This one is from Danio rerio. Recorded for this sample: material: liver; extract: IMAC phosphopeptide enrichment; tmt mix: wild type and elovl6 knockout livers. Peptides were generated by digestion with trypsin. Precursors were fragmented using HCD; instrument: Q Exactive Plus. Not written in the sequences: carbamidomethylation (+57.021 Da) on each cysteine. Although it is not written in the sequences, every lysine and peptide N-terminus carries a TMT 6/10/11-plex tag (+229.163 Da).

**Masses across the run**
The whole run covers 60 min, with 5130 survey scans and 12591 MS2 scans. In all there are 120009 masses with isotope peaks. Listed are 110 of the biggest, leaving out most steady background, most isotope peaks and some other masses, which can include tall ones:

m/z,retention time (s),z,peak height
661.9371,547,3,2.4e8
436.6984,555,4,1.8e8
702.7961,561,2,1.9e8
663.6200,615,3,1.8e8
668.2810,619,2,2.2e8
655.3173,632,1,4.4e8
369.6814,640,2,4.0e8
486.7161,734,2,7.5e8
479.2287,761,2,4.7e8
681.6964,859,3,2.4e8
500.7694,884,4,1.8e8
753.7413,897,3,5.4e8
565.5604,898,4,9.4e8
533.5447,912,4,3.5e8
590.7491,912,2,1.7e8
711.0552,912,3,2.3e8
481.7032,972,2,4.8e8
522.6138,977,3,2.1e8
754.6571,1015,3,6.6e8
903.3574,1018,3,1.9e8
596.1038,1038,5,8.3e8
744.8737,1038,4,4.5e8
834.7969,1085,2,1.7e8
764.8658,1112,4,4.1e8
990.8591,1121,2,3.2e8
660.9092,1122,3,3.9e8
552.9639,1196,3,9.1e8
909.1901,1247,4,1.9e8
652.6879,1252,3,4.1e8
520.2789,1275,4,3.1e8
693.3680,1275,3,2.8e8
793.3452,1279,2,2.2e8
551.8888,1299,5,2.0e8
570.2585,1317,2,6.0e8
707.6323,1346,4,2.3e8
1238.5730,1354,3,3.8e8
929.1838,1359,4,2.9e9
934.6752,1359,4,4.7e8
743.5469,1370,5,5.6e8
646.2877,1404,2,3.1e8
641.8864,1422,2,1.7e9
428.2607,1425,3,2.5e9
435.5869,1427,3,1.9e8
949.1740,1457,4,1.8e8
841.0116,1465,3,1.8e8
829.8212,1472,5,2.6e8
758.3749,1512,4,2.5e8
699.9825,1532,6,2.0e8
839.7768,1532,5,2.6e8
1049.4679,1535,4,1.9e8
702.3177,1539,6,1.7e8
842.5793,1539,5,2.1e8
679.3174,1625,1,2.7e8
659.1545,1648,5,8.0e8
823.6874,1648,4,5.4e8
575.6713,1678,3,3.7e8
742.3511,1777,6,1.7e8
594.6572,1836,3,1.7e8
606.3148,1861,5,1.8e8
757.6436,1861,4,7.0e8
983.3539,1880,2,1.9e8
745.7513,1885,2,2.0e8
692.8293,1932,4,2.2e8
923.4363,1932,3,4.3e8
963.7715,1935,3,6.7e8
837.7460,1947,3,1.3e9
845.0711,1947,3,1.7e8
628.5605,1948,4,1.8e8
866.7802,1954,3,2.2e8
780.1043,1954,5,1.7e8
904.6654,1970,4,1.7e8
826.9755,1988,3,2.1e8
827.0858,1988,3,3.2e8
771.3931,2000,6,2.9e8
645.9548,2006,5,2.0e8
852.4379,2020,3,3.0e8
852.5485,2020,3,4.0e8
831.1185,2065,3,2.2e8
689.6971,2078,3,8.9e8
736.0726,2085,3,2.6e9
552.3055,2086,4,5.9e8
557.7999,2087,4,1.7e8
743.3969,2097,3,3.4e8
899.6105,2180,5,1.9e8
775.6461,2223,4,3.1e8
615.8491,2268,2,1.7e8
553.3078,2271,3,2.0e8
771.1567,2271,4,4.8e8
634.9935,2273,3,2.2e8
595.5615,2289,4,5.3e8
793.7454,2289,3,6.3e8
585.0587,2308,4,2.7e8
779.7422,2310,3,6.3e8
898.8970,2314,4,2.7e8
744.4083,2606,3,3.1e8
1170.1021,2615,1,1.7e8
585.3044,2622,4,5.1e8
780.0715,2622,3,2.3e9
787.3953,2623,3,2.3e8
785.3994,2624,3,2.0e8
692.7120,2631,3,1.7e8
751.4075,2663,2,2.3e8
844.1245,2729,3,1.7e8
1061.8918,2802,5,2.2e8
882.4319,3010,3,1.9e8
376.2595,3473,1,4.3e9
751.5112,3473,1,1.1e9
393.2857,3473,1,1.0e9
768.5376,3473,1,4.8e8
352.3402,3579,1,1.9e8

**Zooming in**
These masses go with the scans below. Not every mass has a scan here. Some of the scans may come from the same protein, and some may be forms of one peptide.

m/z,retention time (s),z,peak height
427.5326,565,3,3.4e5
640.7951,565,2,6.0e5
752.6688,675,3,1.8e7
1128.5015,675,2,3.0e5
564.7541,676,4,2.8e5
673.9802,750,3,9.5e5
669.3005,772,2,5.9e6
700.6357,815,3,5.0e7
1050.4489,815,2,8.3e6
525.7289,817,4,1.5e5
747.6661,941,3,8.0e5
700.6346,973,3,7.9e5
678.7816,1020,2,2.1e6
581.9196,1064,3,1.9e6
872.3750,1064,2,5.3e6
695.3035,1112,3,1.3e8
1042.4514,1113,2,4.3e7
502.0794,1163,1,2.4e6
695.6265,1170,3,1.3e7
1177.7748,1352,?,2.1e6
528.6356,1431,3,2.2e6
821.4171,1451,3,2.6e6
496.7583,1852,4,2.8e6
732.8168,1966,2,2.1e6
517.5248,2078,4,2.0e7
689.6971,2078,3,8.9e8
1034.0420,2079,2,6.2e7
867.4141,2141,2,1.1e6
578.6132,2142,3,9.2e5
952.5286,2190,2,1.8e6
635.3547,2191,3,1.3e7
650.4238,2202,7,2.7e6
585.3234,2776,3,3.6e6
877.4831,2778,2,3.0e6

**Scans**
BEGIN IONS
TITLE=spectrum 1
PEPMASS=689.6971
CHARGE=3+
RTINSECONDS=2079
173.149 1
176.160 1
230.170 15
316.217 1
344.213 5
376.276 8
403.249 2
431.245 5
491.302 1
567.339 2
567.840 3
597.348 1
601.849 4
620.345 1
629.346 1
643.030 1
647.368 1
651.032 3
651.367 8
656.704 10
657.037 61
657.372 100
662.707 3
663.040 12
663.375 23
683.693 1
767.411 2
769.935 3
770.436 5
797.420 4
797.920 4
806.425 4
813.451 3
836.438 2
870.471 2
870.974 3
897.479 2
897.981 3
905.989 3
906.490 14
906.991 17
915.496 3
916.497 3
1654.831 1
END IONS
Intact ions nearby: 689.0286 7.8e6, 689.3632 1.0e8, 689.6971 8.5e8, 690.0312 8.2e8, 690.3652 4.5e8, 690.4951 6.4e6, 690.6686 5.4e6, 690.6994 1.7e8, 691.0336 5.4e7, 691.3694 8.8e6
Call: NSPTFKS[+79.9663]FEDK
Posterior probability: 0.99
From: Tpd52 like 2b isoform X1 (tpd52l2b, A0A8M9PWB5)
Labelled peaks: 657.372 [precursor-98^3 M+1] | 657.037 [precursor-98^3] | 230.170 [intact tag] | 376.276 [y1] | 344.213 [b1] | 431.245 [b2] | 770.436 [y9-98^2 M+1] | 797.920 [b10-98^2 M+1] | 601.849 [b7-98^2] | 797.420 [b10-98^2] | 567.840 [b6^2 M+1] | 769.935 [y9-98^2] | 813.451 [y10-98^2] | 767.411 [y4] | 567.339 [b6^2] | 836.438 [y5-98] | 403.249 [a2] | 491.302 [y2] | 683.693 [precursor-18^3] | 597.348 [y6-98^2] | 629.346 [b4] | 620.345 [y3] | 316.217 [a1]

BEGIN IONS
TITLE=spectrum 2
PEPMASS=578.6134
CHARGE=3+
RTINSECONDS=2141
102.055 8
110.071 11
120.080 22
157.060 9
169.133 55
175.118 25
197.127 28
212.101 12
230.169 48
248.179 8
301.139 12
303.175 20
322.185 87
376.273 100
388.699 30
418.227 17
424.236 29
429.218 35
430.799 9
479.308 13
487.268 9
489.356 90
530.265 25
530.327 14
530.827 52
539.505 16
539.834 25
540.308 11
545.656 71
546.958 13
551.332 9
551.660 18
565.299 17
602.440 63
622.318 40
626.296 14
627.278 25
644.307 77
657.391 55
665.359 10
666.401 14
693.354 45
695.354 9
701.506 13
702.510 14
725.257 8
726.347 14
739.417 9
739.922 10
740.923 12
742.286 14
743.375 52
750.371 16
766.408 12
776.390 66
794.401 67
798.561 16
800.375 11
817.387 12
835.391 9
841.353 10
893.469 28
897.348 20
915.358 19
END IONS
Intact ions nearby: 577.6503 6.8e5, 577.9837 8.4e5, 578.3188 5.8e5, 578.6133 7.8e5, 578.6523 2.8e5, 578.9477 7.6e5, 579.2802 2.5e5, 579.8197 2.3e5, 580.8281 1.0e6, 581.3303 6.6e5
Call: GMFGATVVNTGS[+79.9663]QR
Posterior probability: 0.99
From: Acyl-coenzyme A oxidase (acox3, Q7T2B6)
Labelled peaks: 644.307 [y6-98] | 794.401 [b6] | 776.390 [b6-18] | 743.375 [y7-98] | 230.169 [intact tag] | 693.354 [b5] | 622.318 [b4] | 429.218 [y4-98] | 893.469 [b7] | 175.118 [y1] | 530.265 [y5-98] | 120.080 [imm F] | 303.175 [y2] | 418.227 [b2] | 565.299 [b3] | 742.286 [y6] | 766.408 [a6] | 665.359 [a5] | 841.353 [y7] | 725.257 [y6-17]

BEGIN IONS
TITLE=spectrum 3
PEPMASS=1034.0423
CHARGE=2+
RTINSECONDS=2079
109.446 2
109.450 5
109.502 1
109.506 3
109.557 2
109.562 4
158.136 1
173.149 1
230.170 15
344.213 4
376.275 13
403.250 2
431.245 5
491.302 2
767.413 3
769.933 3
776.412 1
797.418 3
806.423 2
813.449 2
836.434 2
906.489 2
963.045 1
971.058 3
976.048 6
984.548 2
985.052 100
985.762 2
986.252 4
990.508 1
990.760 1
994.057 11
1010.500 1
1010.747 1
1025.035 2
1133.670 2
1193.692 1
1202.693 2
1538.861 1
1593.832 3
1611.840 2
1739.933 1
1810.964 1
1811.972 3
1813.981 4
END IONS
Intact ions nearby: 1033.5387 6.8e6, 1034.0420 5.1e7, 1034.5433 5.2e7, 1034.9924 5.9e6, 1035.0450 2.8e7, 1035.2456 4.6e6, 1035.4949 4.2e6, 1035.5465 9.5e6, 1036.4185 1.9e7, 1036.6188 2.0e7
The same neutral mass as scan 1, in a different charge state and at about the same time. The peaks in common include that scan's b1, b2, y1, y2 and y4.
Call: NSPTFKS[+79.9663]FEDK
Posterior probability: 0.99
From: Tpd52 like 2b isoform X1 (tpd52l2b, A0A8M9PWB5)
Labelled peaks: 985.052 [precursor-98^2] | 230.170 [intact tag] | 376.275 [y1] | 431.245 [b2] | 344.213 [b1] | 797.418 [b10-98^2] | 1593.832 [b10-98] | 769.933 [y9-98^2] | 767.413 [y4] | 491.302 [y2] | 1133.670 [b6] | 836.434 [y5-98] | 813.449 [y10-98^2] | 1025.035 [precursor-18^2] | 1202.693 [b7-98] | 403.250 [a2] | 1538.861 [y9-98] | 776.412 [b5] | 1193.692 [y6-98]

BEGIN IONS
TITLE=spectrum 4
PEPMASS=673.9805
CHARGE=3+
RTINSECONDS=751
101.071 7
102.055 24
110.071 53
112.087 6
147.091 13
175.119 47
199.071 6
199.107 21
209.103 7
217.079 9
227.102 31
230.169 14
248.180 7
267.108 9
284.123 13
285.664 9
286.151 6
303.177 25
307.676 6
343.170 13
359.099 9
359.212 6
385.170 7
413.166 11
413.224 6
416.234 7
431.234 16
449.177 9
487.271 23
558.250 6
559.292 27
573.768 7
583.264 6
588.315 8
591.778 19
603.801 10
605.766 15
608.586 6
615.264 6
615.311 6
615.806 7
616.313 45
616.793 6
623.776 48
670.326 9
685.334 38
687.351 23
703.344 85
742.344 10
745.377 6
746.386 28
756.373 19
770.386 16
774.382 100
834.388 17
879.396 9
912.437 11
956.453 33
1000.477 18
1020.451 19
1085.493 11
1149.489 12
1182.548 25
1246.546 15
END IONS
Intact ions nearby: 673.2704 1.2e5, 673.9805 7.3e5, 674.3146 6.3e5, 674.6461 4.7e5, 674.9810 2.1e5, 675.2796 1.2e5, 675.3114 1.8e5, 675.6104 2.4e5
Call: EGAESAPEGEM[+15.9949]QQQQR
Posterior probability: 0.99
From: Y-box-binding protein 1 (ybx1, B5DE31)
Labelled peaks: 774.382 [b6] | 703.344 [b5] | 623.776 [y10^2] | 175.119 [y1] | 616.313 [b4] | 685.334 [b5-18] | 956.453 [y8-64] | 227.102 [internal-PE] | 746.386 [a6] | 559.292 [y4] | 303.177 [y2] | 1182.548 [y10-64] | 102.055 [imm E] | 687.351 [y5] | 487.271 [b3] | 199.107 [internal-PE-28] | 591.778 [y10-64^2] | 756.373 [b6-18] | 1020.451 [y8] | 1000.477 [b8] | 834.388 [y6] | 770.386 [y6-64] | 431.234 [y3] | 1246.546 [y10] | 230.169 [intact tag] | 284.123 [internal-PEG] | 1149.489 [y9] | 1085.493 [y9-64] | 413.166 [internal-PEGE] | 217.079 [internal-ES] | 670.326 [y5-17] | 588.315 [a4] | 101.071 [imm Q] | 385.170 [internal-ESAP] | 416.234 [b2] | 413.224 [y3-18] | 286.151 [y2-17] | 359.212 [b1] | 615.264 [y10-17^2] | 199.071 [internal-ES-18] | 112.087 [imm R-17]

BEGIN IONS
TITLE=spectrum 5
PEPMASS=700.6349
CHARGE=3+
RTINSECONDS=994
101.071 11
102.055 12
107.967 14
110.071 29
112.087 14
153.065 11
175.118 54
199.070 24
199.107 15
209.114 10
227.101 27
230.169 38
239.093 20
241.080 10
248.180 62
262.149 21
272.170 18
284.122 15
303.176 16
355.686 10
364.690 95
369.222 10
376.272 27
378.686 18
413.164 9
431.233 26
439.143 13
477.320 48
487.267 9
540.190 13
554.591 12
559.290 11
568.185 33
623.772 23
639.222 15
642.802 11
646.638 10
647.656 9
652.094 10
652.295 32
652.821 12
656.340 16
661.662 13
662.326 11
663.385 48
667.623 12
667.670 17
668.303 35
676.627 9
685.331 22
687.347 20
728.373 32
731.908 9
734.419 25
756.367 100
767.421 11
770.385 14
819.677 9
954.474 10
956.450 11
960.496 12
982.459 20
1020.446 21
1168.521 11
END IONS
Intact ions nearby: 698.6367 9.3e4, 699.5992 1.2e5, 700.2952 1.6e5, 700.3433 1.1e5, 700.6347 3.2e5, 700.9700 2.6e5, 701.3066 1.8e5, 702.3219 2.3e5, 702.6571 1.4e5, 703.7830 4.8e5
Compared with scan 4, the neutral mass is about 79.96 Da heavier. Recurring here: scan 4's b3, y1, y2, y3, y4, y5, y8 and y10^2.
Call: EGAES[+79.9663]APEGEM[+15.9949]QQQQR
Posterior probability: 0.99
From: Y-box-binding protein 1 (ybx1, B5DE31)
Labelled peaks: 756.367 [b6-98] | 175.118 [y1] | 230.169 [intact tag] | 431.233 [y3] | 623.772 [y10^2] | 685.331 [b5-98] | 1020.446 [y8] | 982.459 [b8-98] | 687.347 [y5] | 303.176 [y2] | 284.122 [internal-PEG] | 112.087 [imm R-17] | 770.385 [y6-64] | 102.055 [imm E] | 559.290 [y4] | 956.450 [y8-64] | 101.071 [imm Q] | 1168.521 [b10-98] | 413.164 [internal-PEGE] | 487.267 [b3]

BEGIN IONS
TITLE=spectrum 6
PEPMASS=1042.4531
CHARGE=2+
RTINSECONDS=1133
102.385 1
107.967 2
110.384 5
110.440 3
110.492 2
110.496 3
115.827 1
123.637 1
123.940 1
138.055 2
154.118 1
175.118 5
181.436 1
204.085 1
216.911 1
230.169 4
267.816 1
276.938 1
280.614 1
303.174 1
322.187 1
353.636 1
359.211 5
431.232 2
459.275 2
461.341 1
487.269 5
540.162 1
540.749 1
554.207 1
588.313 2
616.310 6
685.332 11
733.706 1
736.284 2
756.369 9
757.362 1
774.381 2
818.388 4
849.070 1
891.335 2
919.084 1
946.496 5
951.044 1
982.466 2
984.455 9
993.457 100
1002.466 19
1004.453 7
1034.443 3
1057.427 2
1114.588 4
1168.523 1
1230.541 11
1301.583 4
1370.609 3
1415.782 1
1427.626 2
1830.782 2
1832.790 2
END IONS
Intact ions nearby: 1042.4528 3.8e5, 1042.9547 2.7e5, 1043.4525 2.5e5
Compared with scan 5, this peptide measures about 15.99 Da lighter. The peaks in common include scan 5's b3, y1, y2 and y3. Shifted by that mass: scan 5's y8 to 1004.453.
Call: EGAES[+79.9663]APEGEMQQQQR
Posterior probability: 0.99
From: Y-box-binding protein 1 (ybx1, B5DE31)
Labelled peaks: 993.457 [precursor-98^2] | 685.332 [b5-98] | 1230.541 [y10] | 756.369 [b6-98] | 1004.453 [y8] | 616.310 [b4] | 175.118 [y1] | 359.211 [b1] | 487.269 [b3] | 230.169 [intact tag] | 1301.583 [y11] | 818.388 [y6] | 1370.609 [y12-98] | 459.275 [a3] | 982.466 [b8-98] | 588.313 [a4] | 1427.626 [b12-98] | 431.232 [y3] | 1168.523 [b10-98] | 303.174 [y2]

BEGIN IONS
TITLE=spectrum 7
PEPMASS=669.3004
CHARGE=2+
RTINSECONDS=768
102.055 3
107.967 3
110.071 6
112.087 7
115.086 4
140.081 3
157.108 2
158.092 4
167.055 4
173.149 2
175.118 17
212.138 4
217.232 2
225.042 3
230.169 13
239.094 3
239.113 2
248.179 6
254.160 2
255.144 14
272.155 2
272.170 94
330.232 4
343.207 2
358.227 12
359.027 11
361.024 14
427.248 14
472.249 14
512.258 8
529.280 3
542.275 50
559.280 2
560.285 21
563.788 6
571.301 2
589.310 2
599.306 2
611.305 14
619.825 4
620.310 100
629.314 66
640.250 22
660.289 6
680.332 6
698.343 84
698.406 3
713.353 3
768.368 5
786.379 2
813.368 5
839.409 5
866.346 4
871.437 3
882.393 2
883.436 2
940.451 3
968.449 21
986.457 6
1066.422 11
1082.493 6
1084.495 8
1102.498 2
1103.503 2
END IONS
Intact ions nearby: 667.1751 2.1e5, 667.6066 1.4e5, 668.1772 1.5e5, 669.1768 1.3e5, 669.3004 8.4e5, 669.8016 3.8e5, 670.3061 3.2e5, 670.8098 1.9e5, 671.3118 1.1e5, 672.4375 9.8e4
Call: QS[+79.9663]DPEAEPR
Posterior probability: 0.99
From: Y-box-binding protein 1 (ybx1, B5DE31)
Labelled peaks: 620.310 [precursor-98^2] | 272.170 [y2] | 698.343 [y6] | 542.275 [b3-98] | 640.250 [b3] | 968.449 [b7-98] | 175.118 [y1] | 255.144 [y2-17] | 427.248 [b2-98] | 472.249 [y4] | 230.169 [intact tag] | 358.227 [b1] | 1066.422 [b7] | 112.087 [imm R-17] | 680.332 [y6-18] | 660.289 [precursor-18^2] | 839.409 [b6-98] | 768.368 [b5-98] | 813.368 [y7] | 330.232 [a1] | 158.092 [y1-17] | 866.346 [b5] | 102.055 [imm E] | 254.160 [y2-18] | 882.393 [y8-98] | 157.108 [y1-18]

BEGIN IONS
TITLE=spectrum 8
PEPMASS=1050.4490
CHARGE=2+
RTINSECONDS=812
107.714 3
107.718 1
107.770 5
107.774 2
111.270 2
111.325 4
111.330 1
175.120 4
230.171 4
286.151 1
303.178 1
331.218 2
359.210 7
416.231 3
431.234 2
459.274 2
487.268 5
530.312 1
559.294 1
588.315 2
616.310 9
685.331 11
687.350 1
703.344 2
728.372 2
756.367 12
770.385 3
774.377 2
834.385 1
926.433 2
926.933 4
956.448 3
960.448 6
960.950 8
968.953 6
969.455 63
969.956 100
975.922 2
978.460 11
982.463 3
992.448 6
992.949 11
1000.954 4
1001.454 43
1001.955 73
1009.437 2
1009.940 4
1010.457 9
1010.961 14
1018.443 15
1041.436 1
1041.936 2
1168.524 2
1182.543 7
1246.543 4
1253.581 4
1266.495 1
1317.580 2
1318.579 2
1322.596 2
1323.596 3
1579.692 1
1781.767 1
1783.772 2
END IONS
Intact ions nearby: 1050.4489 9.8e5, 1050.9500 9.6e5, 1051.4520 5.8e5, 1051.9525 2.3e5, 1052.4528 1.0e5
Same neutral mass as scan 5, at another charge, but 3 min earlier. Recurring here: that scan's b3, y1, y2, y3, y4 and y5.
Call: EGAES[+79.9663]APEGEM[+15.9949]QQQQR
Posterior probability: 0.99
From: Y-box-binding protein 1 (ybx1, B5DE31)
Labelled peaks: 1001.955 [precursor-98^2 M+1] | 1001.454 [precursor-98^2] | 1018.443 [precursor-64^2] | 756.367 [b6-98] | 685.331 [b5-98] | 616.310 [b4] | 359.210 [b1] | 1182.543 [y10-64] | 487.268 [b3] | 1246.543 [y10] | 230.171 [intact tag] | 1253.581 [y11-64] | 175.120 [y1] | 416.231 [b2] | 956.448 [y8-64] | 982.463 [b8-98] | 770.385 [y6-64] | 1041.936 [precursor-17^2] | 1318.579 [y11 M+1] | 1317.580 [y11] | 1168.524 [b10-98] | 588.315 [a4] | 431.234 [y3] | 459.274 [a3] | 331.218 [a1] | 559.294 [y4] | 1041.436 [precursor-18^2] | 303.178 [y2] | 286.151 [y2-17] | 1266.495 [b10] | 687.350 [y5] | 834.385 [y6]

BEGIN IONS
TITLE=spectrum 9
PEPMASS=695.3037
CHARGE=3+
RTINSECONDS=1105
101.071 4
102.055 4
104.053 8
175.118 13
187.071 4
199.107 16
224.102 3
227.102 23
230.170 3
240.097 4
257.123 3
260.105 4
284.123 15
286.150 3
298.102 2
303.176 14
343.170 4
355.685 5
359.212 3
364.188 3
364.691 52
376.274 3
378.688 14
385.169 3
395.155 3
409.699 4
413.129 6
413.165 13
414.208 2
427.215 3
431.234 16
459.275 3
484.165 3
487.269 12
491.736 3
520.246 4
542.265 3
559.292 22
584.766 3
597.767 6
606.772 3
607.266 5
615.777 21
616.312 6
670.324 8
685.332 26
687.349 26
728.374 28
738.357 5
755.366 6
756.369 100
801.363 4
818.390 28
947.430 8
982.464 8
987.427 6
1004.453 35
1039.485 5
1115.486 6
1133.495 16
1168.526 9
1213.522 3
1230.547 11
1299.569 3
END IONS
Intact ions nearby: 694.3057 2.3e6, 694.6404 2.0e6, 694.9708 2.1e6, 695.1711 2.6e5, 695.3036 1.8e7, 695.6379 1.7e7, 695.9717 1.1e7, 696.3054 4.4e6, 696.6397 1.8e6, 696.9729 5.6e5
The same neutral mass as scan 6, at another charge and at about the same time. The peaks in common include that scan's b3, b4, y1, y2, y3, y6, y8 and y10.
Call: EGAES[+79.9663]APEGEMQQQQR
Posterior probability: 0.99
From: Y-box-binding protein 1 (ybx1, B5DE31)
Labelled peaks: 756.369 [b6-98] | 1004.453 [y8] | 818.390 [y6] | 685.332 [b5-98] | 687.349 [y5] | 227.102 [internal-PE] | 559.292 [y4] | 615.777 [y10^2] | 1133.495 [y9] | 199.107 [internal-PE-28] | 431.234 [y3] | 284.123 [internal-PEG] | 303.176 [y2] | 175.118 [y1] | 413.165 [internal-PEGE] | 487.269 [b3] | 1230.547 [y10] | 1168.526 [b10-98] | 104.053 [imm M] | 670.324 [y5-17] | 947.430 [y7] | 982.464 [b8-98] | 616.312 [b4] | 987.427 [y8-17] | 1115.486 [y9-18] | 607.266 [y10-17^2] | 1039.485 [b9-98] | 260.105 [internal-MQ] | 102.055 [imm E] | 187.071 [internal-EG] | 409.699 [y6^2] | 101.071 [imm Q] | 801.363 [y6-17] | 359.212 [b1] | 542.265 [y4-17] | 606.772 [y10-18^2] | 459.275 [a3] | 1299.569 [b11-98] | 230.170 [intact tag] | 286.150 [y2-17] | 257.123 [internal-QQ] | 1213.522 [y10-17] | 414.208 [y3-17]

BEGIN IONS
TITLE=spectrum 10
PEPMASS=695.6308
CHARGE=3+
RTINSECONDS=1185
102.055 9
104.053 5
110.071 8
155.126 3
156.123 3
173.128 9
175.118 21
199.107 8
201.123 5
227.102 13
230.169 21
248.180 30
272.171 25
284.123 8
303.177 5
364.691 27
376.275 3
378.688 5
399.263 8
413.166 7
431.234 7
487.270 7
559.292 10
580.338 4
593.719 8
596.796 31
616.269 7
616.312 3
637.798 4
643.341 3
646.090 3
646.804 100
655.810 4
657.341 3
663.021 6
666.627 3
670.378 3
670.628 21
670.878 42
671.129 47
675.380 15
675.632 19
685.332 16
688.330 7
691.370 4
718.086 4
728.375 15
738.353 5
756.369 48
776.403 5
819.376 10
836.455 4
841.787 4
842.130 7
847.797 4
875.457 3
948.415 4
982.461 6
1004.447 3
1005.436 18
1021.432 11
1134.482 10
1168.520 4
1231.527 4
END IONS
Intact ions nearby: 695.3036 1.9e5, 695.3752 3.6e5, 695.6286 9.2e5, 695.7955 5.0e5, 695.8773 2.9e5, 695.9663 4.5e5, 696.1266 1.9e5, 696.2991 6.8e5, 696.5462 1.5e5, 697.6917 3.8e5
Against scan 6, the neutral mass is about 0.98 Da heavier. The peaks in common include that scan's b3, b4, y1, y2 and y3. Moved by the same mass: that scan's y6 to 819.376, y8 to 1005.436, y10 to 1231.527.
Call: EGAES[+79.9663]APEGEMQ[+0.9840]QQQR
Posterior probability: 0.85
Alternatives: none of these (prob. 0.15)
From: Y-box-binding protein 1 (ybx1, B5DE31)
Labelled peaks: 756.369 [b6-98] | 175.118 [y1] | 230.169 [intact tag] | 1005.436 [y8] | 685.332 [b5-98] | 559.292 [y4] | 1134.482 [y9] | 819.376 [y6] | 102.055 [imm E] | 284.123 [internal-PEG] | 431.234 [y3] | 688.330 [y5] | 487.270 [b3] | 413.166 [internal-PEGE] | 616.269 [y10^2] | 982.461 [b8-98] | 104.053 [imm M] | 303.177 [y2] | 1168.520 [b10-98] | 1231.527 [y10] | 948.415 [y7] | 616.312 [b4]

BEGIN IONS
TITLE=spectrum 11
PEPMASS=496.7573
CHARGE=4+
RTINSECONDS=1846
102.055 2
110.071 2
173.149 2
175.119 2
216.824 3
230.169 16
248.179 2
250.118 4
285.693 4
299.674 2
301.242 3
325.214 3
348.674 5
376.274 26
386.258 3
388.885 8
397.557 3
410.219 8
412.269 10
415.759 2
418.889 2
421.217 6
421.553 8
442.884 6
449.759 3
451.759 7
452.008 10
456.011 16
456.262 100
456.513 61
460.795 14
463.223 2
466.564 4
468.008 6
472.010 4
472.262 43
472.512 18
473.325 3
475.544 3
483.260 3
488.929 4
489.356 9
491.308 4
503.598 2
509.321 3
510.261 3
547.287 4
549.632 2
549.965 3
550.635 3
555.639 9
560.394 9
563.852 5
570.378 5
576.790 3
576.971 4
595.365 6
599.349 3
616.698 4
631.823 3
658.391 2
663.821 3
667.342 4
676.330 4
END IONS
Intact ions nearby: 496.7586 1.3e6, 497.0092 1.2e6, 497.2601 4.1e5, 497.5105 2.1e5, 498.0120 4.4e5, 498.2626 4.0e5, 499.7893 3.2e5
Call: unidentified

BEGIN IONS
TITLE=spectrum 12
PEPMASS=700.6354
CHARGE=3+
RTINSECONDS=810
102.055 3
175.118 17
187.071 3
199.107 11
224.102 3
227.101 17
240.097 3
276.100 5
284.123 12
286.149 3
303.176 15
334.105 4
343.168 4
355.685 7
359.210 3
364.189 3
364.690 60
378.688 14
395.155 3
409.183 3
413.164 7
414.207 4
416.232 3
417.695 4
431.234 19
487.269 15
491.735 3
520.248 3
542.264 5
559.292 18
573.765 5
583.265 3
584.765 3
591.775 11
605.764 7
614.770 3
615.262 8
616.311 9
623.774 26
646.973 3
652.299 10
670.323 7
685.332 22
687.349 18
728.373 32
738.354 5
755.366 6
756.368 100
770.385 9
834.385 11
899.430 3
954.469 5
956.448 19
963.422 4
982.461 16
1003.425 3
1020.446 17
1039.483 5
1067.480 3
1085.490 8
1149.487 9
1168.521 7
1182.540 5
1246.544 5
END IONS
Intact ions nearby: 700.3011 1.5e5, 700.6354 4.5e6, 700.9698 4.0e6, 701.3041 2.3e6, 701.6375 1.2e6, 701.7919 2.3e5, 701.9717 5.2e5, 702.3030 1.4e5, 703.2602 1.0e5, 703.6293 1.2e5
The same neutral mass as scan 8, at another charge and at about the same time. Shared peaks include scan 8's b4, y1, y2, y3, y4, y5, y6 and y10.
Call: EGAES[+79.9663]APEGEM[+15.9949]QQQQR
Posterior probability: 0.99
From: Y-box-binding protein 1 (ybx1, B5DE31)
Labelled peaks: 756.368 [b6-98] | 623.774 [y10^2] | 685.332 [b5-98] | 431.234 [y3] | 956.448 [y8-64] | 687.349 [y5] | 559.292 [y4] | 1020.446 [y8] | 227.101 [internal-PE] | 175.118 [y1] | 982.461 [b8-98] | 303.176 [y2] | 487.269 [b3] | 284.123 [internal-PEG] | 834.385 [y6] | 199.107 [internal-PE-28] | 591.775 [y10-64^2] | 770.385 [y6-64] | 1149.487 [y9] | 616.311 [b4] | 615.262 [y10-17^2] | 1085.490 [y9-64] | 1168.521 [b10-98] | 670.323 [y5-17] | 413.164 [internal-PEGE] | 1246.544 [y10] | 1039.483 [b9-98] | 1182.540 [y10-64] | 542.264 [y4-17] | 276.100 [internal-M[+15.9949]Q] | 334.105 [internal-GEM[+15.9949]] | 414.207 [y3-17] | 963.422 [y7] | 417.695 [y6^2] | 899.430 [y7-64] | 359.210 [b1] | 416.232 [b2] | 614.770 [y10-18^2] | 187.071 [internal-EG] | 1003.425 [y8-17] | 102.055 [imm E] | 286.149 [y2-17] | 409.183 [y6-17^2]

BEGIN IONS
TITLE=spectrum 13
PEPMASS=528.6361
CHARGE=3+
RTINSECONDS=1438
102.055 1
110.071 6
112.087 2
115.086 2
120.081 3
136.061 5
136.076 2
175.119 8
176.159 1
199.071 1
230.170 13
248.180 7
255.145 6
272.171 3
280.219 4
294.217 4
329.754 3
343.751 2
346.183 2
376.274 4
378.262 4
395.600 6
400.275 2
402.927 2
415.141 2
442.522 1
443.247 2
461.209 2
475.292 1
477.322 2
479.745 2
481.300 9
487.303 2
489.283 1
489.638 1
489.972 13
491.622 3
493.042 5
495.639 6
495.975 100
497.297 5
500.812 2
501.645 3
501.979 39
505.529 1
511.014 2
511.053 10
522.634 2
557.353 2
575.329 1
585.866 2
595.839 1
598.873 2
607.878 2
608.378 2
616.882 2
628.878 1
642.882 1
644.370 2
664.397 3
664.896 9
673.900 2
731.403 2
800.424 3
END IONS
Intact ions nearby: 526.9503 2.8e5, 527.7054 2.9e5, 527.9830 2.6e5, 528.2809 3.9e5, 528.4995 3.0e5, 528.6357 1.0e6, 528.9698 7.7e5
Call: KVS[+79.9663]SGTLTPR
Posterior probability: 0.98
From: Inositol 1,4,5-triphosphate receptor associated 1 isoform X1 (mrvi1, A0AC58G1J8)
Labelled peaks: 495.975 [precursor-98^3] | 230.170 [intact tag] | 175.119 [y1] | 255.145 [y2-17] | 294.217 [b1^2] | 378.262 [b3-98^2] | 272.171 [y2] | 800.424 [y8-98] | 608.378 [b8-98^2 M+1] | 607.878 [b8-98^2] | 557.353 [b7-98^2] | 644.370 [y6] | 522.634 [precursor-18^3] | 731.403 [y7] | 112.087 [imm R-17] | 343.751 [b2^2] | 500.812 [b6-98^2]

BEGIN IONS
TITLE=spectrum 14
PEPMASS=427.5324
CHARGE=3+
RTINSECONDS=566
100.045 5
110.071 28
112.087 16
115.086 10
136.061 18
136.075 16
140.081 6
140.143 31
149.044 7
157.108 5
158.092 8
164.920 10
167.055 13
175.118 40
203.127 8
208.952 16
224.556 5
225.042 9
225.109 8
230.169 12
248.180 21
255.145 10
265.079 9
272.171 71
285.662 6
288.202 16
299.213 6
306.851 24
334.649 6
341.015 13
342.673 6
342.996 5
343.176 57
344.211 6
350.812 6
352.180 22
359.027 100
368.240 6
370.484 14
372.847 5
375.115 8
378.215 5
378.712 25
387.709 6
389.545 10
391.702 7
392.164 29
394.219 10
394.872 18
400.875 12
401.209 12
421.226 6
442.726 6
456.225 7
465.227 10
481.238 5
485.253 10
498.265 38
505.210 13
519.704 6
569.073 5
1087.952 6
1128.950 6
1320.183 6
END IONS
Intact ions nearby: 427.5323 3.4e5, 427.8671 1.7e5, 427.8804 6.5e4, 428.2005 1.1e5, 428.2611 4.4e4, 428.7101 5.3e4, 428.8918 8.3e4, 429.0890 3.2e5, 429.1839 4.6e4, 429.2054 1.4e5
Call: DRS[+79.9663]DPEPR
Posterior probability: 0.85
Alternatives: none of these (prob. 0.15)
From: Protein HEXIM1 (hexim1, A5D8S8)
Labelled peaks: 272.171 [y2] | 343.176 [b4-98^2] | 175.118 [y1] | 498.265 [y4] | 392.164 [b4^2] | 394.872 [precursor-98^3] | 112.087 [imm R-17] | 505.210 [b6^2] | 401.209 [y3] | 230.169 [intact tag] | 255.145 [y2-17] | 158.092 [y1-17] | 456.225 [b6-98^2] | 391.702 [b5-98^2] | 285.662 [b3-98^2] | 334.649 [b3^2] | 481.238 [y4-17] | 157.108 [y1-18]

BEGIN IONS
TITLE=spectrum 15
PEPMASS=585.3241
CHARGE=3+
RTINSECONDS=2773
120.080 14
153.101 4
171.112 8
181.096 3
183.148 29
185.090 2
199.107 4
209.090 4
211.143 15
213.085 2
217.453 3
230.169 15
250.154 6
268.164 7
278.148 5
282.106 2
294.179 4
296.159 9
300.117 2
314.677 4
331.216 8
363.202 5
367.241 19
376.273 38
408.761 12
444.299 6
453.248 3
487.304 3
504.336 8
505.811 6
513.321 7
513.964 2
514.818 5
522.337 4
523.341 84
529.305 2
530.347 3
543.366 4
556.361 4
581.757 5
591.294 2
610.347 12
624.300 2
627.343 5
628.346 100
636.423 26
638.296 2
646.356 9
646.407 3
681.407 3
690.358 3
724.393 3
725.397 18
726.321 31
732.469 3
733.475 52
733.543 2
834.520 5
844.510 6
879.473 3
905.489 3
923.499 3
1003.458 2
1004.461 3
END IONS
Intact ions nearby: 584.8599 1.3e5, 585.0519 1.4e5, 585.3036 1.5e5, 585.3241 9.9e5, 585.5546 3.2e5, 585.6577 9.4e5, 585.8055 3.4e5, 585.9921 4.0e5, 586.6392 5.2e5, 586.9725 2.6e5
Call: TLS[+79.9663]DPPTPLFK
Posterior probability: 0.99
From: Arf-GAP with SH3 domain, ANK repeat and PH domain-containing protein 1 isoform X1 (asap1b, A0AC58IU00)
Labelled peaks: 628.346 [b4-98] | 523.341 [y2] | 733.475 [y4] | 376.273 [y1] | 726.321 [b4] | 183.148 [internal-PL-28] | 636.423 [y3] | 367.241 [y4^2] | 725.397 [b5-98] | 211.143 [internal-PL] | 230.169 [intact tag] | 120.080 [imm F] | 408.761 [y5-18^2] | 296.159 [internal-PPT] | 171.112 [internal-PT-28] | 331.216 [b1] | 513.321 [b3-98] | 505.811 [y7-18^2] | 444.299 [b2] | 514.818 [y7^2] | 278.148 [internal-PPT-18] | 834.520 [y5] | 199.107 [internal-PT] | 923.499 [b7-98] | 181.096 [internal-PT-18] | 1004.461 [b7-18 M+1] | 1003.458 [b7-18] | 185.090 [internal-DP-28] | 213.085 [internal-DP]

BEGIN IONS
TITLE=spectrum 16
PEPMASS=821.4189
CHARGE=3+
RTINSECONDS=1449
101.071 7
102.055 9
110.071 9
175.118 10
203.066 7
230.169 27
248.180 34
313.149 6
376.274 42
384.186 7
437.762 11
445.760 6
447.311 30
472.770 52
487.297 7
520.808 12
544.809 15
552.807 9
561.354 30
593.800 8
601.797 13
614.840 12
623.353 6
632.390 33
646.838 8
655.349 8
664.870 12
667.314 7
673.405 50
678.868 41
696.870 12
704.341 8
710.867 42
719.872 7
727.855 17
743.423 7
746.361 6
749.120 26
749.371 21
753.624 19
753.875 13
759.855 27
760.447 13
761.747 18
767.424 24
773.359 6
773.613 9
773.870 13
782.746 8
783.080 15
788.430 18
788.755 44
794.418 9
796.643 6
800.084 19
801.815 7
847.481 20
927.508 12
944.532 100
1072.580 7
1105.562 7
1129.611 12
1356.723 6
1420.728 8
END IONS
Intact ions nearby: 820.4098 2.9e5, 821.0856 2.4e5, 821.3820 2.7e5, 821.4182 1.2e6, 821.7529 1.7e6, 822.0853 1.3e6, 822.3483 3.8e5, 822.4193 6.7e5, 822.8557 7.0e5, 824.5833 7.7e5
Call: KS[+79.9663]MSVDM[+15.9949]GQPSQANAK
Posterior probability: 0.45
Alternatives: KSM[+15.9949]S[+79.9663]VDMGQPSQANAK (prob. 0.40); KS[+79.9663]M[+15.9949]SVDMGQPSQANAK (prob. 0.10)
Positional isomers that this scan does not fully resolve.
From: Neurofibromin (nf1a, A0A8M9PLQ0)
Labelled peaks, taking the likeliest candidate: 944.532 [y7] | 472.770 [y7^2] | 788.755 [precursor-98^3] | 710.867 [b9-98^2] | 376.274 [y1] | 632.390 [y4] | 447.311 [y2] | 561.354 [y3] | 230.169 [intact tag] | 759.855 [b9^2] | 847.481 [y6] | 800.084 [precursor-64^3] | 544.809 [b6-98^2] | 760.447 [y5] | 1129.611 [y9] | 927.508 [y7-17] | 437.762 [b4-98^2] | 593.800 [b6^2] | 646.838 [b8-98^2] | 1420.728 [b9-98] | 487.297 [b5-98^2] | 743.423 [y5-17] | 101.071 [imm Q] | 667.314 [b7^2] | 384.186 [internal-PSQA] | 313.149 [internal-QPS]

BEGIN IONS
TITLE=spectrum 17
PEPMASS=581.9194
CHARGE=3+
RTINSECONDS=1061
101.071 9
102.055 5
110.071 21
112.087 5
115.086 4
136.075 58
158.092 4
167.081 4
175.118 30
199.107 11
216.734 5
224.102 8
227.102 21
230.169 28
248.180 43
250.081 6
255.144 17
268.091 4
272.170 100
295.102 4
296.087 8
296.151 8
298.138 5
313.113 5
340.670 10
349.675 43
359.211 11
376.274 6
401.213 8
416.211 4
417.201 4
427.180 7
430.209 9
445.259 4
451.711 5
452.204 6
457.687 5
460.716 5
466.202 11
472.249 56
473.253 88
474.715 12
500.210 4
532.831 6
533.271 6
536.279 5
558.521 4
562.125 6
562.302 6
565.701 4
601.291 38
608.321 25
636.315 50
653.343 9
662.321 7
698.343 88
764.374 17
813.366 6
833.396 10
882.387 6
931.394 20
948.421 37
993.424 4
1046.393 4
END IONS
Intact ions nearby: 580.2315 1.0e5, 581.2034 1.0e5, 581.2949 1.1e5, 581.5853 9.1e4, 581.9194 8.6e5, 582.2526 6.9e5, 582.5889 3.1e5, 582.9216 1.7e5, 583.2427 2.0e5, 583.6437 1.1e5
Relative to scan 7, this peptide measures about 406.15 Da heavier. The peaks in common include scan 7's y1, y2, y4, y6 and y7. Moved by the same mass: scan 7's b1 to 764.374 (b4 here), b3 to 1046.393 (b6 here).
Call: ENYQS[+79.9663]DPEAEPR
Posterior probability: 0.99
From: Y-box-binding protein 1 (ybx1, B5DE31)
Labelled peaks: 272.170 [y2] | 473.253 [b2] | 698.343 [y6] | 136.075 [imm Y] | 472.249 [y4] | 636.315 [b3] | 349.675 [y6^2] | 601.291 [y5] | 948.421 [b6-98] | 175.118 [y1] | 230.169 [intact tag] | 608.321 [a3] | 227.102 [internal-PE] | 255.144 [y2-17] | 764.374 [b4] | 359.211 [b1] | 199.107 [internal-PE-28] | 833.396 [b5-98] | 340.670 [y6-18^2] | 101.071 [imm Q] | 401.213 [y3] | 427.180 [internal-PEAE] | 813.366 [y7] | 882.387 [y8-98] | 102.055 [imm E] | 112.087 [imm R-17] | 298.138 [internal-PEA] | 1046.393 [b6] | 445.259 [a2] | 158.092 [y1-17]

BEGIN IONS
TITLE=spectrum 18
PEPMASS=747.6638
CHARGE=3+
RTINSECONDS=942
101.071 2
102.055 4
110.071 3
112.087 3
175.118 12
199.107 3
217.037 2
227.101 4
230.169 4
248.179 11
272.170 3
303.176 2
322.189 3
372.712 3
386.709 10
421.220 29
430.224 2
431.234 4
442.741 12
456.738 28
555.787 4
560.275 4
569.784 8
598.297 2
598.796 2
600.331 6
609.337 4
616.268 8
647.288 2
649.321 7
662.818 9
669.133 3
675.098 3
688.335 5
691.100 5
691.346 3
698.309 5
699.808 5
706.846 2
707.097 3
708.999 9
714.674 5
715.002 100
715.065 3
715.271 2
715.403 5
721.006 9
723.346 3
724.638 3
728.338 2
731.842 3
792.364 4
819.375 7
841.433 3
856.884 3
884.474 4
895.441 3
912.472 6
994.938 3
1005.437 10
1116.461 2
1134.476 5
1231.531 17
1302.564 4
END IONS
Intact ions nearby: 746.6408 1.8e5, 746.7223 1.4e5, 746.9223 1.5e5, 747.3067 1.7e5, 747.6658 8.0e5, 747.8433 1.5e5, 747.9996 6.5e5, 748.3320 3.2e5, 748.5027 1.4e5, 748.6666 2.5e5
Relative to scan 10, this peptide measures about 156.10 Da heavier. Recurring here: that scan's y2, y3, y5, y6, y8, y9, y10 and y10^2.
Call: REGAES[+79.9663]APEGEMQQ[+0.9840]QQR
Posterior probability: 0.85
Alternatives: none of these (prob. 0.15)
From: Y-box-binding protein 1 (ybx1, B5DE31)
Labelled peaks: 715.002 [precursor-98^3] | 421.220 [b6-98^2] | 456.738 [b7-98^2] | 1231.531 [y10] | 175.118 [y1] | 1005.437 [y8] | 386.709 [b5^2] | 662.818 [b11-98^2] | 616.268 [y10^2] | 569.784 [b9-98^2] | 819.375 [y6] | 912.472 [b7-98] | 1134.476 [y9] | 688.335 [y5] | 431.234 [y3] | 102.055 [imm E] | 560.275 [y4] | 230.169 [intact tag] | 1302.564 [y11] | 227.101 [internal-PE] | 792.364 [b13-98^2] | 841.433 [b6-98] | 112.087 [imm R-17] | 199.107 [internal-PE-28] | 322.189 [b4^2] | 856.884 [b14-98^2] | 598.796 [b10-98^2 M+1] | 647.288 [b10^2] | 1116.461 [y9-18] | 303.176 [y2] | 728.338 [b12-98^2] | 598.297 [b10-98^2] | 101.071 [imm Q]

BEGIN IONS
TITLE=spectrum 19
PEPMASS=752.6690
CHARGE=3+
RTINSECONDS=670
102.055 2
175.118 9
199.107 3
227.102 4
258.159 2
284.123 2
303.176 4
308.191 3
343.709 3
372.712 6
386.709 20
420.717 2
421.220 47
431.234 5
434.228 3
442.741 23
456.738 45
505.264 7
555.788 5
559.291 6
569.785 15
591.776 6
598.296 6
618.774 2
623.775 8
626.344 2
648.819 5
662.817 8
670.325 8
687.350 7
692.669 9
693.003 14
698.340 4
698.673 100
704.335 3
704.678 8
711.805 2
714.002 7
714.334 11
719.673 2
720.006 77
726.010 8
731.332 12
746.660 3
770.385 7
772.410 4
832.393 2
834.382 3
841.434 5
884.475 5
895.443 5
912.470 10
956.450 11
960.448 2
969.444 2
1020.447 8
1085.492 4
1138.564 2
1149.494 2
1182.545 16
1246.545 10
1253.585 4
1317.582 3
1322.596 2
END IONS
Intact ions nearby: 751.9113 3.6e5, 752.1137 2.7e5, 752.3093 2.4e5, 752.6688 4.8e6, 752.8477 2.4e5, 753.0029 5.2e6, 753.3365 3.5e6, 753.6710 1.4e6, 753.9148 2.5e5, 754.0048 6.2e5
Relative to scan 12, the neutral mass is about 156.10 Da heavier. Recurring here: scan 12's y3, y4, y5, y6, y8, y9, y10 and y10^2. Moved by the same mass: that scan's b4 to 772.410 (b5 here).
Call: REGAES[+79.9663]APEGEM[+15.9949]QQQQR
Posterior probability: 0.99
From: Y-box-binding protein 1 (ybx1, B5DE31)
Labelled peaks: 720.006 [precursor-98^3] | 421.220 [b6-98^2] | 456.738 [b7-98^2] | 386.709 [b5^2] | 1182.545 [y10-64] | 569.785 [b9-98^2] | 731.332 [precursor-64^3] | 956.450 [y8-64] | 912.470 [b7-98] | 1246.545 [y10] | 175.118 [y1] | 662.817 [b11-98^2] | 623.775 [y10^2] | 1020.447 [y8] | 670.325 [y5-17] | 687.350 [y5] | 770.385 [y6-64] | 505.264 [b8-98^2] | 559.291 [y4] | 598.296 [b10-98^2] | 591.776 [y10-64^2] | 431.234 [y3] | 841.434 [b6-98] | 303.176 [y2] | 1085.492 [y9-64] | 1253.585 [y11-64] | 227.102 [internal-PE] | 772.410 [b5] | 834.382 [y6] | 1317.582 [y11] | 746.660 [precursor-18^3] | 199.107 [internal-PE-28] | 1149.494 [y9] | 618.774 [b9^2] | 1138.564 [b9-98] | 102.055 [imm E] | 258.159 [b2^2] | 284.123 [internal-PEG] | 626.344 [b4-17] | 711.805 [b11^2]

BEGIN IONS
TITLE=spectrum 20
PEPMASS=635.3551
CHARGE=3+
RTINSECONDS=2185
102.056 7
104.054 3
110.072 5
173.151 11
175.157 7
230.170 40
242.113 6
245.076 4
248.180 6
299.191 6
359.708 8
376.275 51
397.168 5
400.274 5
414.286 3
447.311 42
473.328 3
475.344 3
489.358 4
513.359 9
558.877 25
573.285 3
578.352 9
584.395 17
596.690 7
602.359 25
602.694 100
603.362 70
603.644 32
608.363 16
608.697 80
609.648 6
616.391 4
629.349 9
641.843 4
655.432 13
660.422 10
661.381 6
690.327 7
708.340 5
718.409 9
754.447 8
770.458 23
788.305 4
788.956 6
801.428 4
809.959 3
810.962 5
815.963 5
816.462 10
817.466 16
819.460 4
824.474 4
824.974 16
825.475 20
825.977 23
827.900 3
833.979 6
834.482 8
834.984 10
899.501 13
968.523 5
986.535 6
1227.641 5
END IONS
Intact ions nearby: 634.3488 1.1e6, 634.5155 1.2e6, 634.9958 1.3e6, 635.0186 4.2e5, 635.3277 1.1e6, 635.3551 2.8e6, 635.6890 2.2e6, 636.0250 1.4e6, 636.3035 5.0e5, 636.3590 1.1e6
Call: S[+79.9663]FEDKVGNIK
Posterior probability: 0.99
From: Tpd52 like 2b isoform X1 (tpd52l2b, A0A8M9PWB5)
Labelled peaks: 602.694 [precursor-98^3] | 376.275 [y1] | 230.170 [intact tag] | 558.877 [y6^2] | 660.422 [y4] | 629.349 [precursor-18^3] | 754.447 [y9^2] | 690.327 [b4-98] | 102.056 [imm E] | 397.168 [b1] | 616.391 [y7^2] | 788.305 [b4] | 489.358 [y2] | 573.285 [b5^2]

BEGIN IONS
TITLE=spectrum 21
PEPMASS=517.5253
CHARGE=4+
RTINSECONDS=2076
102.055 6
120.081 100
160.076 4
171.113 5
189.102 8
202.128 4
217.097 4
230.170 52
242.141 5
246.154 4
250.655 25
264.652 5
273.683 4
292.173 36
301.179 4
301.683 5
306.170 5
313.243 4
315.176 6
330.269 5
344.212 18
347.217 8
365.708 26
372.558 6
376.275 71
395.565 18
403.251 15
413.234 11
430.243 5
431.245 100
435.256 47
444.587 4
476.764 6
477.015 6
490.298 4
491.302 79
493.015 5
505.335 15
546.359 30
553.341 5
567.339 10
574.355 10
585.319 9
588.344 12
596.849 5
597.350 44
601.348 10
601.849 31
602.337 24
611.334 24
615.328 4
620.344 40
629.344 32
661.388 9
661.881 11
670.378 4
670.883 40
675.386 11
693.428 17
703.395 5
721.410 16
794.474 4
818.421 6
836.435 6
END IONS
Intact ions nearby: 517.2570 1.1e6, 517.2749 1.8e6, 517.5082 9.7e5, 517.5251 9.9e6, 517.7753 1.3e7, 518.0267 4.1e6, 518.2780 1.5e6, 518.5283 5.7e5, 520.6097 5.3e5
The same neutral mass as scan 3, in a different charge state and at about the same time. Shared peaks include that scan's b1, b2, y1 and y2.
Call: NSPTFKS[+79.9663]FEDK
Posterior probability: 0.99
From: Tpd52 like 2b isoform X1 (tpd52l2b, A0A8M9PWB5)
Labelled peaks: 120.081 [imm F] | 431.245 [b2] | 491.302 [y2] | 376.275 [y1] | 230.170 [intact tag] | 597.350 [y6-98^2] | 620.344 [y3] | 670.883 [y7-98^2] | 629.344 [b4] | 601.849 [b7-98^2] | 611.334 [b4-18] | 602.337 [y3-18] | 344.212 [b1] | 721.410 [y8-98^2] | 403.251 [a2] | 505.335 [internal-FK] | 413.234 [b2-18] | 675.386 [b8-98^2] | 567.339 [b6^2] | 601.348 [a4] | 836.435 [y5-98] | 102.055 [imm E] | 246.154 [y2^2]

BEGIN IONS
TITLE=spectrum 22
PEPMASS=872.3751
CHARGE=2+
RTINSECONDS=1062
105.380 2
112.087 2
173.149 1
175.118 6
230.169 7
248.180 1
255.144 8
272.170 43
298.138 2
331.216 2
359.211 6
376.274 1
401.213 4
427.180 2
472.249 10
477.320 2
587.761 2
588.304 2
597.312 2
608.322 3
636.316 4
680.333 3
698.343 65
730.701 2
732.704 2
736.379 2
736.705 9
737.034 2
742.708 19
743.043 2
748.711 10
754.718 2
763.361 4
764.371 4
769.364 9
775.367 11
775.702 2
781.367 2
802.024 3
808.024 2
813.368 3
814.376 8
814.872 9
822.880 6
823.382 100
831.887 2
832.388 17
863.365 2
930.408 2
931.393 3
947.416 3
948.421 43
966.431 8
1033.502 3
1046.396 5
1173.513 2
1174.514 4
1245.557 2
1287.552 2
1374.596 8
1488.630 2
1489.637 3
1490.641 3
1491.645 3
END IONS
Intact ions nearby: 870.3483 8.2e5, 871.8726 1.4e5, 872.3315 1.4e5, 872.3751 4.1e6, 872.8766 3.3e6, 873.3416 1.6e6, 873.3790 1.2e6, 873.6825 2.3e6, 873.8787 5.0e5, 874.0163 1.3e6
Same neutral mass as scan 17, in a different charge state and at about the same time. Recurring here: scan 17's b4, b6, y1, y2, y3, y4, y6 and y7.
Call: ENYQS[+79.9663]DPEAEPR
Posterior probability: 0.99
From: Y-box-binding protein 1 (ybx1, B5DE31)
Labelled peaks: 823.382 [precursor-98^2] | 698.343 [y6] | 948.421 [b6-98] | 272.170 [y2] | 472.249 [y4] | 255.144 [y2-17] | 1374.596 [b10-98] | 230.169 [intact tag] | 359.211 [b1] | 175.118 [y1] | 1046.396 [b6] | 636.316 [b3] | 764.371 [b4] | 401.213 [y3] | 1174.514 [b8-98] | 608.322 [a3] | 813.368 [y7] | 680.333 [y6-18] | 331.216 [a1] | 1287.552 [y11-98] | 736.379 [a4] | 1173.513 [y10-98] | 863.365 [precursor-18^2] | 298.138 [internal-PEA] | 427.180 [internal-PEAE] | 112.087 [imm R-17] | 1245.557 [b9-98]

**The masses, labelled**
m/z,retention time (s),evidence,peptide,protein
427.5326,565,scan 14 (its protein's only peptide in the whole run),DRS[+79.9663]DPEPR,hexim1 (rests on one peptide)
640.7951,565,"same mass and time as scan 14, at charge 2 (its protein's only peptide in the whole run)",DRS[+79.9663]DPEPR,hexim1 (rests on one peptide)
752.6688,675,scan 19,REGAES[+79.9663]APEGEM[+15.9949]QQQQR,ybx1
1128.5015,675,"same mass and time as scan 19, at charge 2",REGAES[+79.9663]APEGEM[+15.9949]QQQQR,ybx1
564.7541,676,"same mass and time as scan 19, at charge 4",REGAES[+79.9663]APEGEM[+15.9949]QQQQR,ybx1
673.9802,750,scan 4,EGAESAPEGEM[+15.9949]QQQQR,ybx1
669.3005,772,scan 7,QS[+79.9663]DPEAEPR,ybx1
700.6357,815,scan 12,EGAES[+79.9663]APEGEM[+15.9949]QQQQR,ybx1
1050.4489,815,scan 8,EGAES[+79.9663]APEGEM[+15.9949]QQQQR,ybx1
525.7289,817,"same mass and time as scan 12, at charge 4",EGAES[+79.9663]APEGEM[+15.9949]QQQQR,ybx1
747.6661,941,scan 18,REGAES[+79.9663]APEGEMQQ[+0.9840]QQR,ybx1
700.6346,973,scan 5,EGAES[+79.9663]APEGEM[+15.9949]QQQQR,ybx1
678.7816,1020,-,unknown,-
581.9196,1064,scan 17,ENYQS[+79.9663]DPEAEPR,ybx1
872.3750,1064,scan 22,ENYQS[+79.9663]DPEAEPR,ybx1
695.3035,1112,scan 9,EGAES[+79.9663]APEGEMQQQQR,ybx1
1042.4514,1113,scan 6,EGAES[+79.9663]APEGEMQQQQR,ybx1
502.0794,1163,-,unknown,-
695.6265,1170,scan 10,EGAES[+79.9663]APEGEMQ[+0.9840]QQQR,ybx1
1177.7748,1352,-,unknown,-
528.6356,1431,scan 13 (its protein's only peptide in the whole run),KVS[+79.9663]SGTLTPR,mrvi1 (rests on one peptide)
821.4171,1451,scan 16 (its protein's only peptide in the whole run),KS[+79.9663]MSVDM[+15.9949]GQPSQANAK (site uncertain),nf1a (rests on one peptide)
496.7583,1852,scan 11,unknown,-
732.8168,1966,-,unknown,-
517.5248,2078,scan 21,NSPTFKS[+79.9663]FEDK,tpd52l2b
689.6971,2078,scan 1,NSPTFKS[+79.9663]FEDK,tpd52l2b
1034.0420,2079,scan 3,NSPTFKS[+79.9663]FEDK,tpd52l2b
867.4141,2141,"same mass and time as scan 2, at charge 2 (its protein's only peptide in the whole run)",GMFGATVVNTGS[+79.9663]QR,acox3 (rests on one peptide)
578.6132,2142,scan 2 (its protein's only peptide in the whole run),GMFGATVVNTGS[+79.9663]QR,acox3 (rests on one peptide)
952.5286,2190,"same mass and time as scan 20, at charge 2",S[+79.9663]FEDKVGNIK,tpd52l2b
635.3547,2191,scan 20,S[+79.9663]FEDKVGNIK,tpd52l2b
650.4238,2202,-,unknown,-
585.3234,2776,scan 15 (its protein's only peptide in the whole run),TLS[+79.9663]DPPTPLFK,asap1b (rests on one peptide)
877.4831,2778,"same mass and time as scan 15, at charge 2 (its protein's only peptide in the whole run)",TLS[+79.9663]DPPTPLFK,asap1b (rests on one peptide)

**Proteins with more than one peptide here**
- Scans 1, 3, 20 and 21: 2 peptides of Tpd52 like 2b isoform X1 (tpd52l2b, A0A8M9PWB5). These scans cover residues 202-217 of its 245 residues.
- Scans 4, 5, 6, 7, 8, 9, 10, 12, 17, 18, 19 and 22: 4 peptides of Y-box-binding protein 1 (ybx1, B5DE31). These scans cover residues 140-151 and 154-170 of its 310 residues.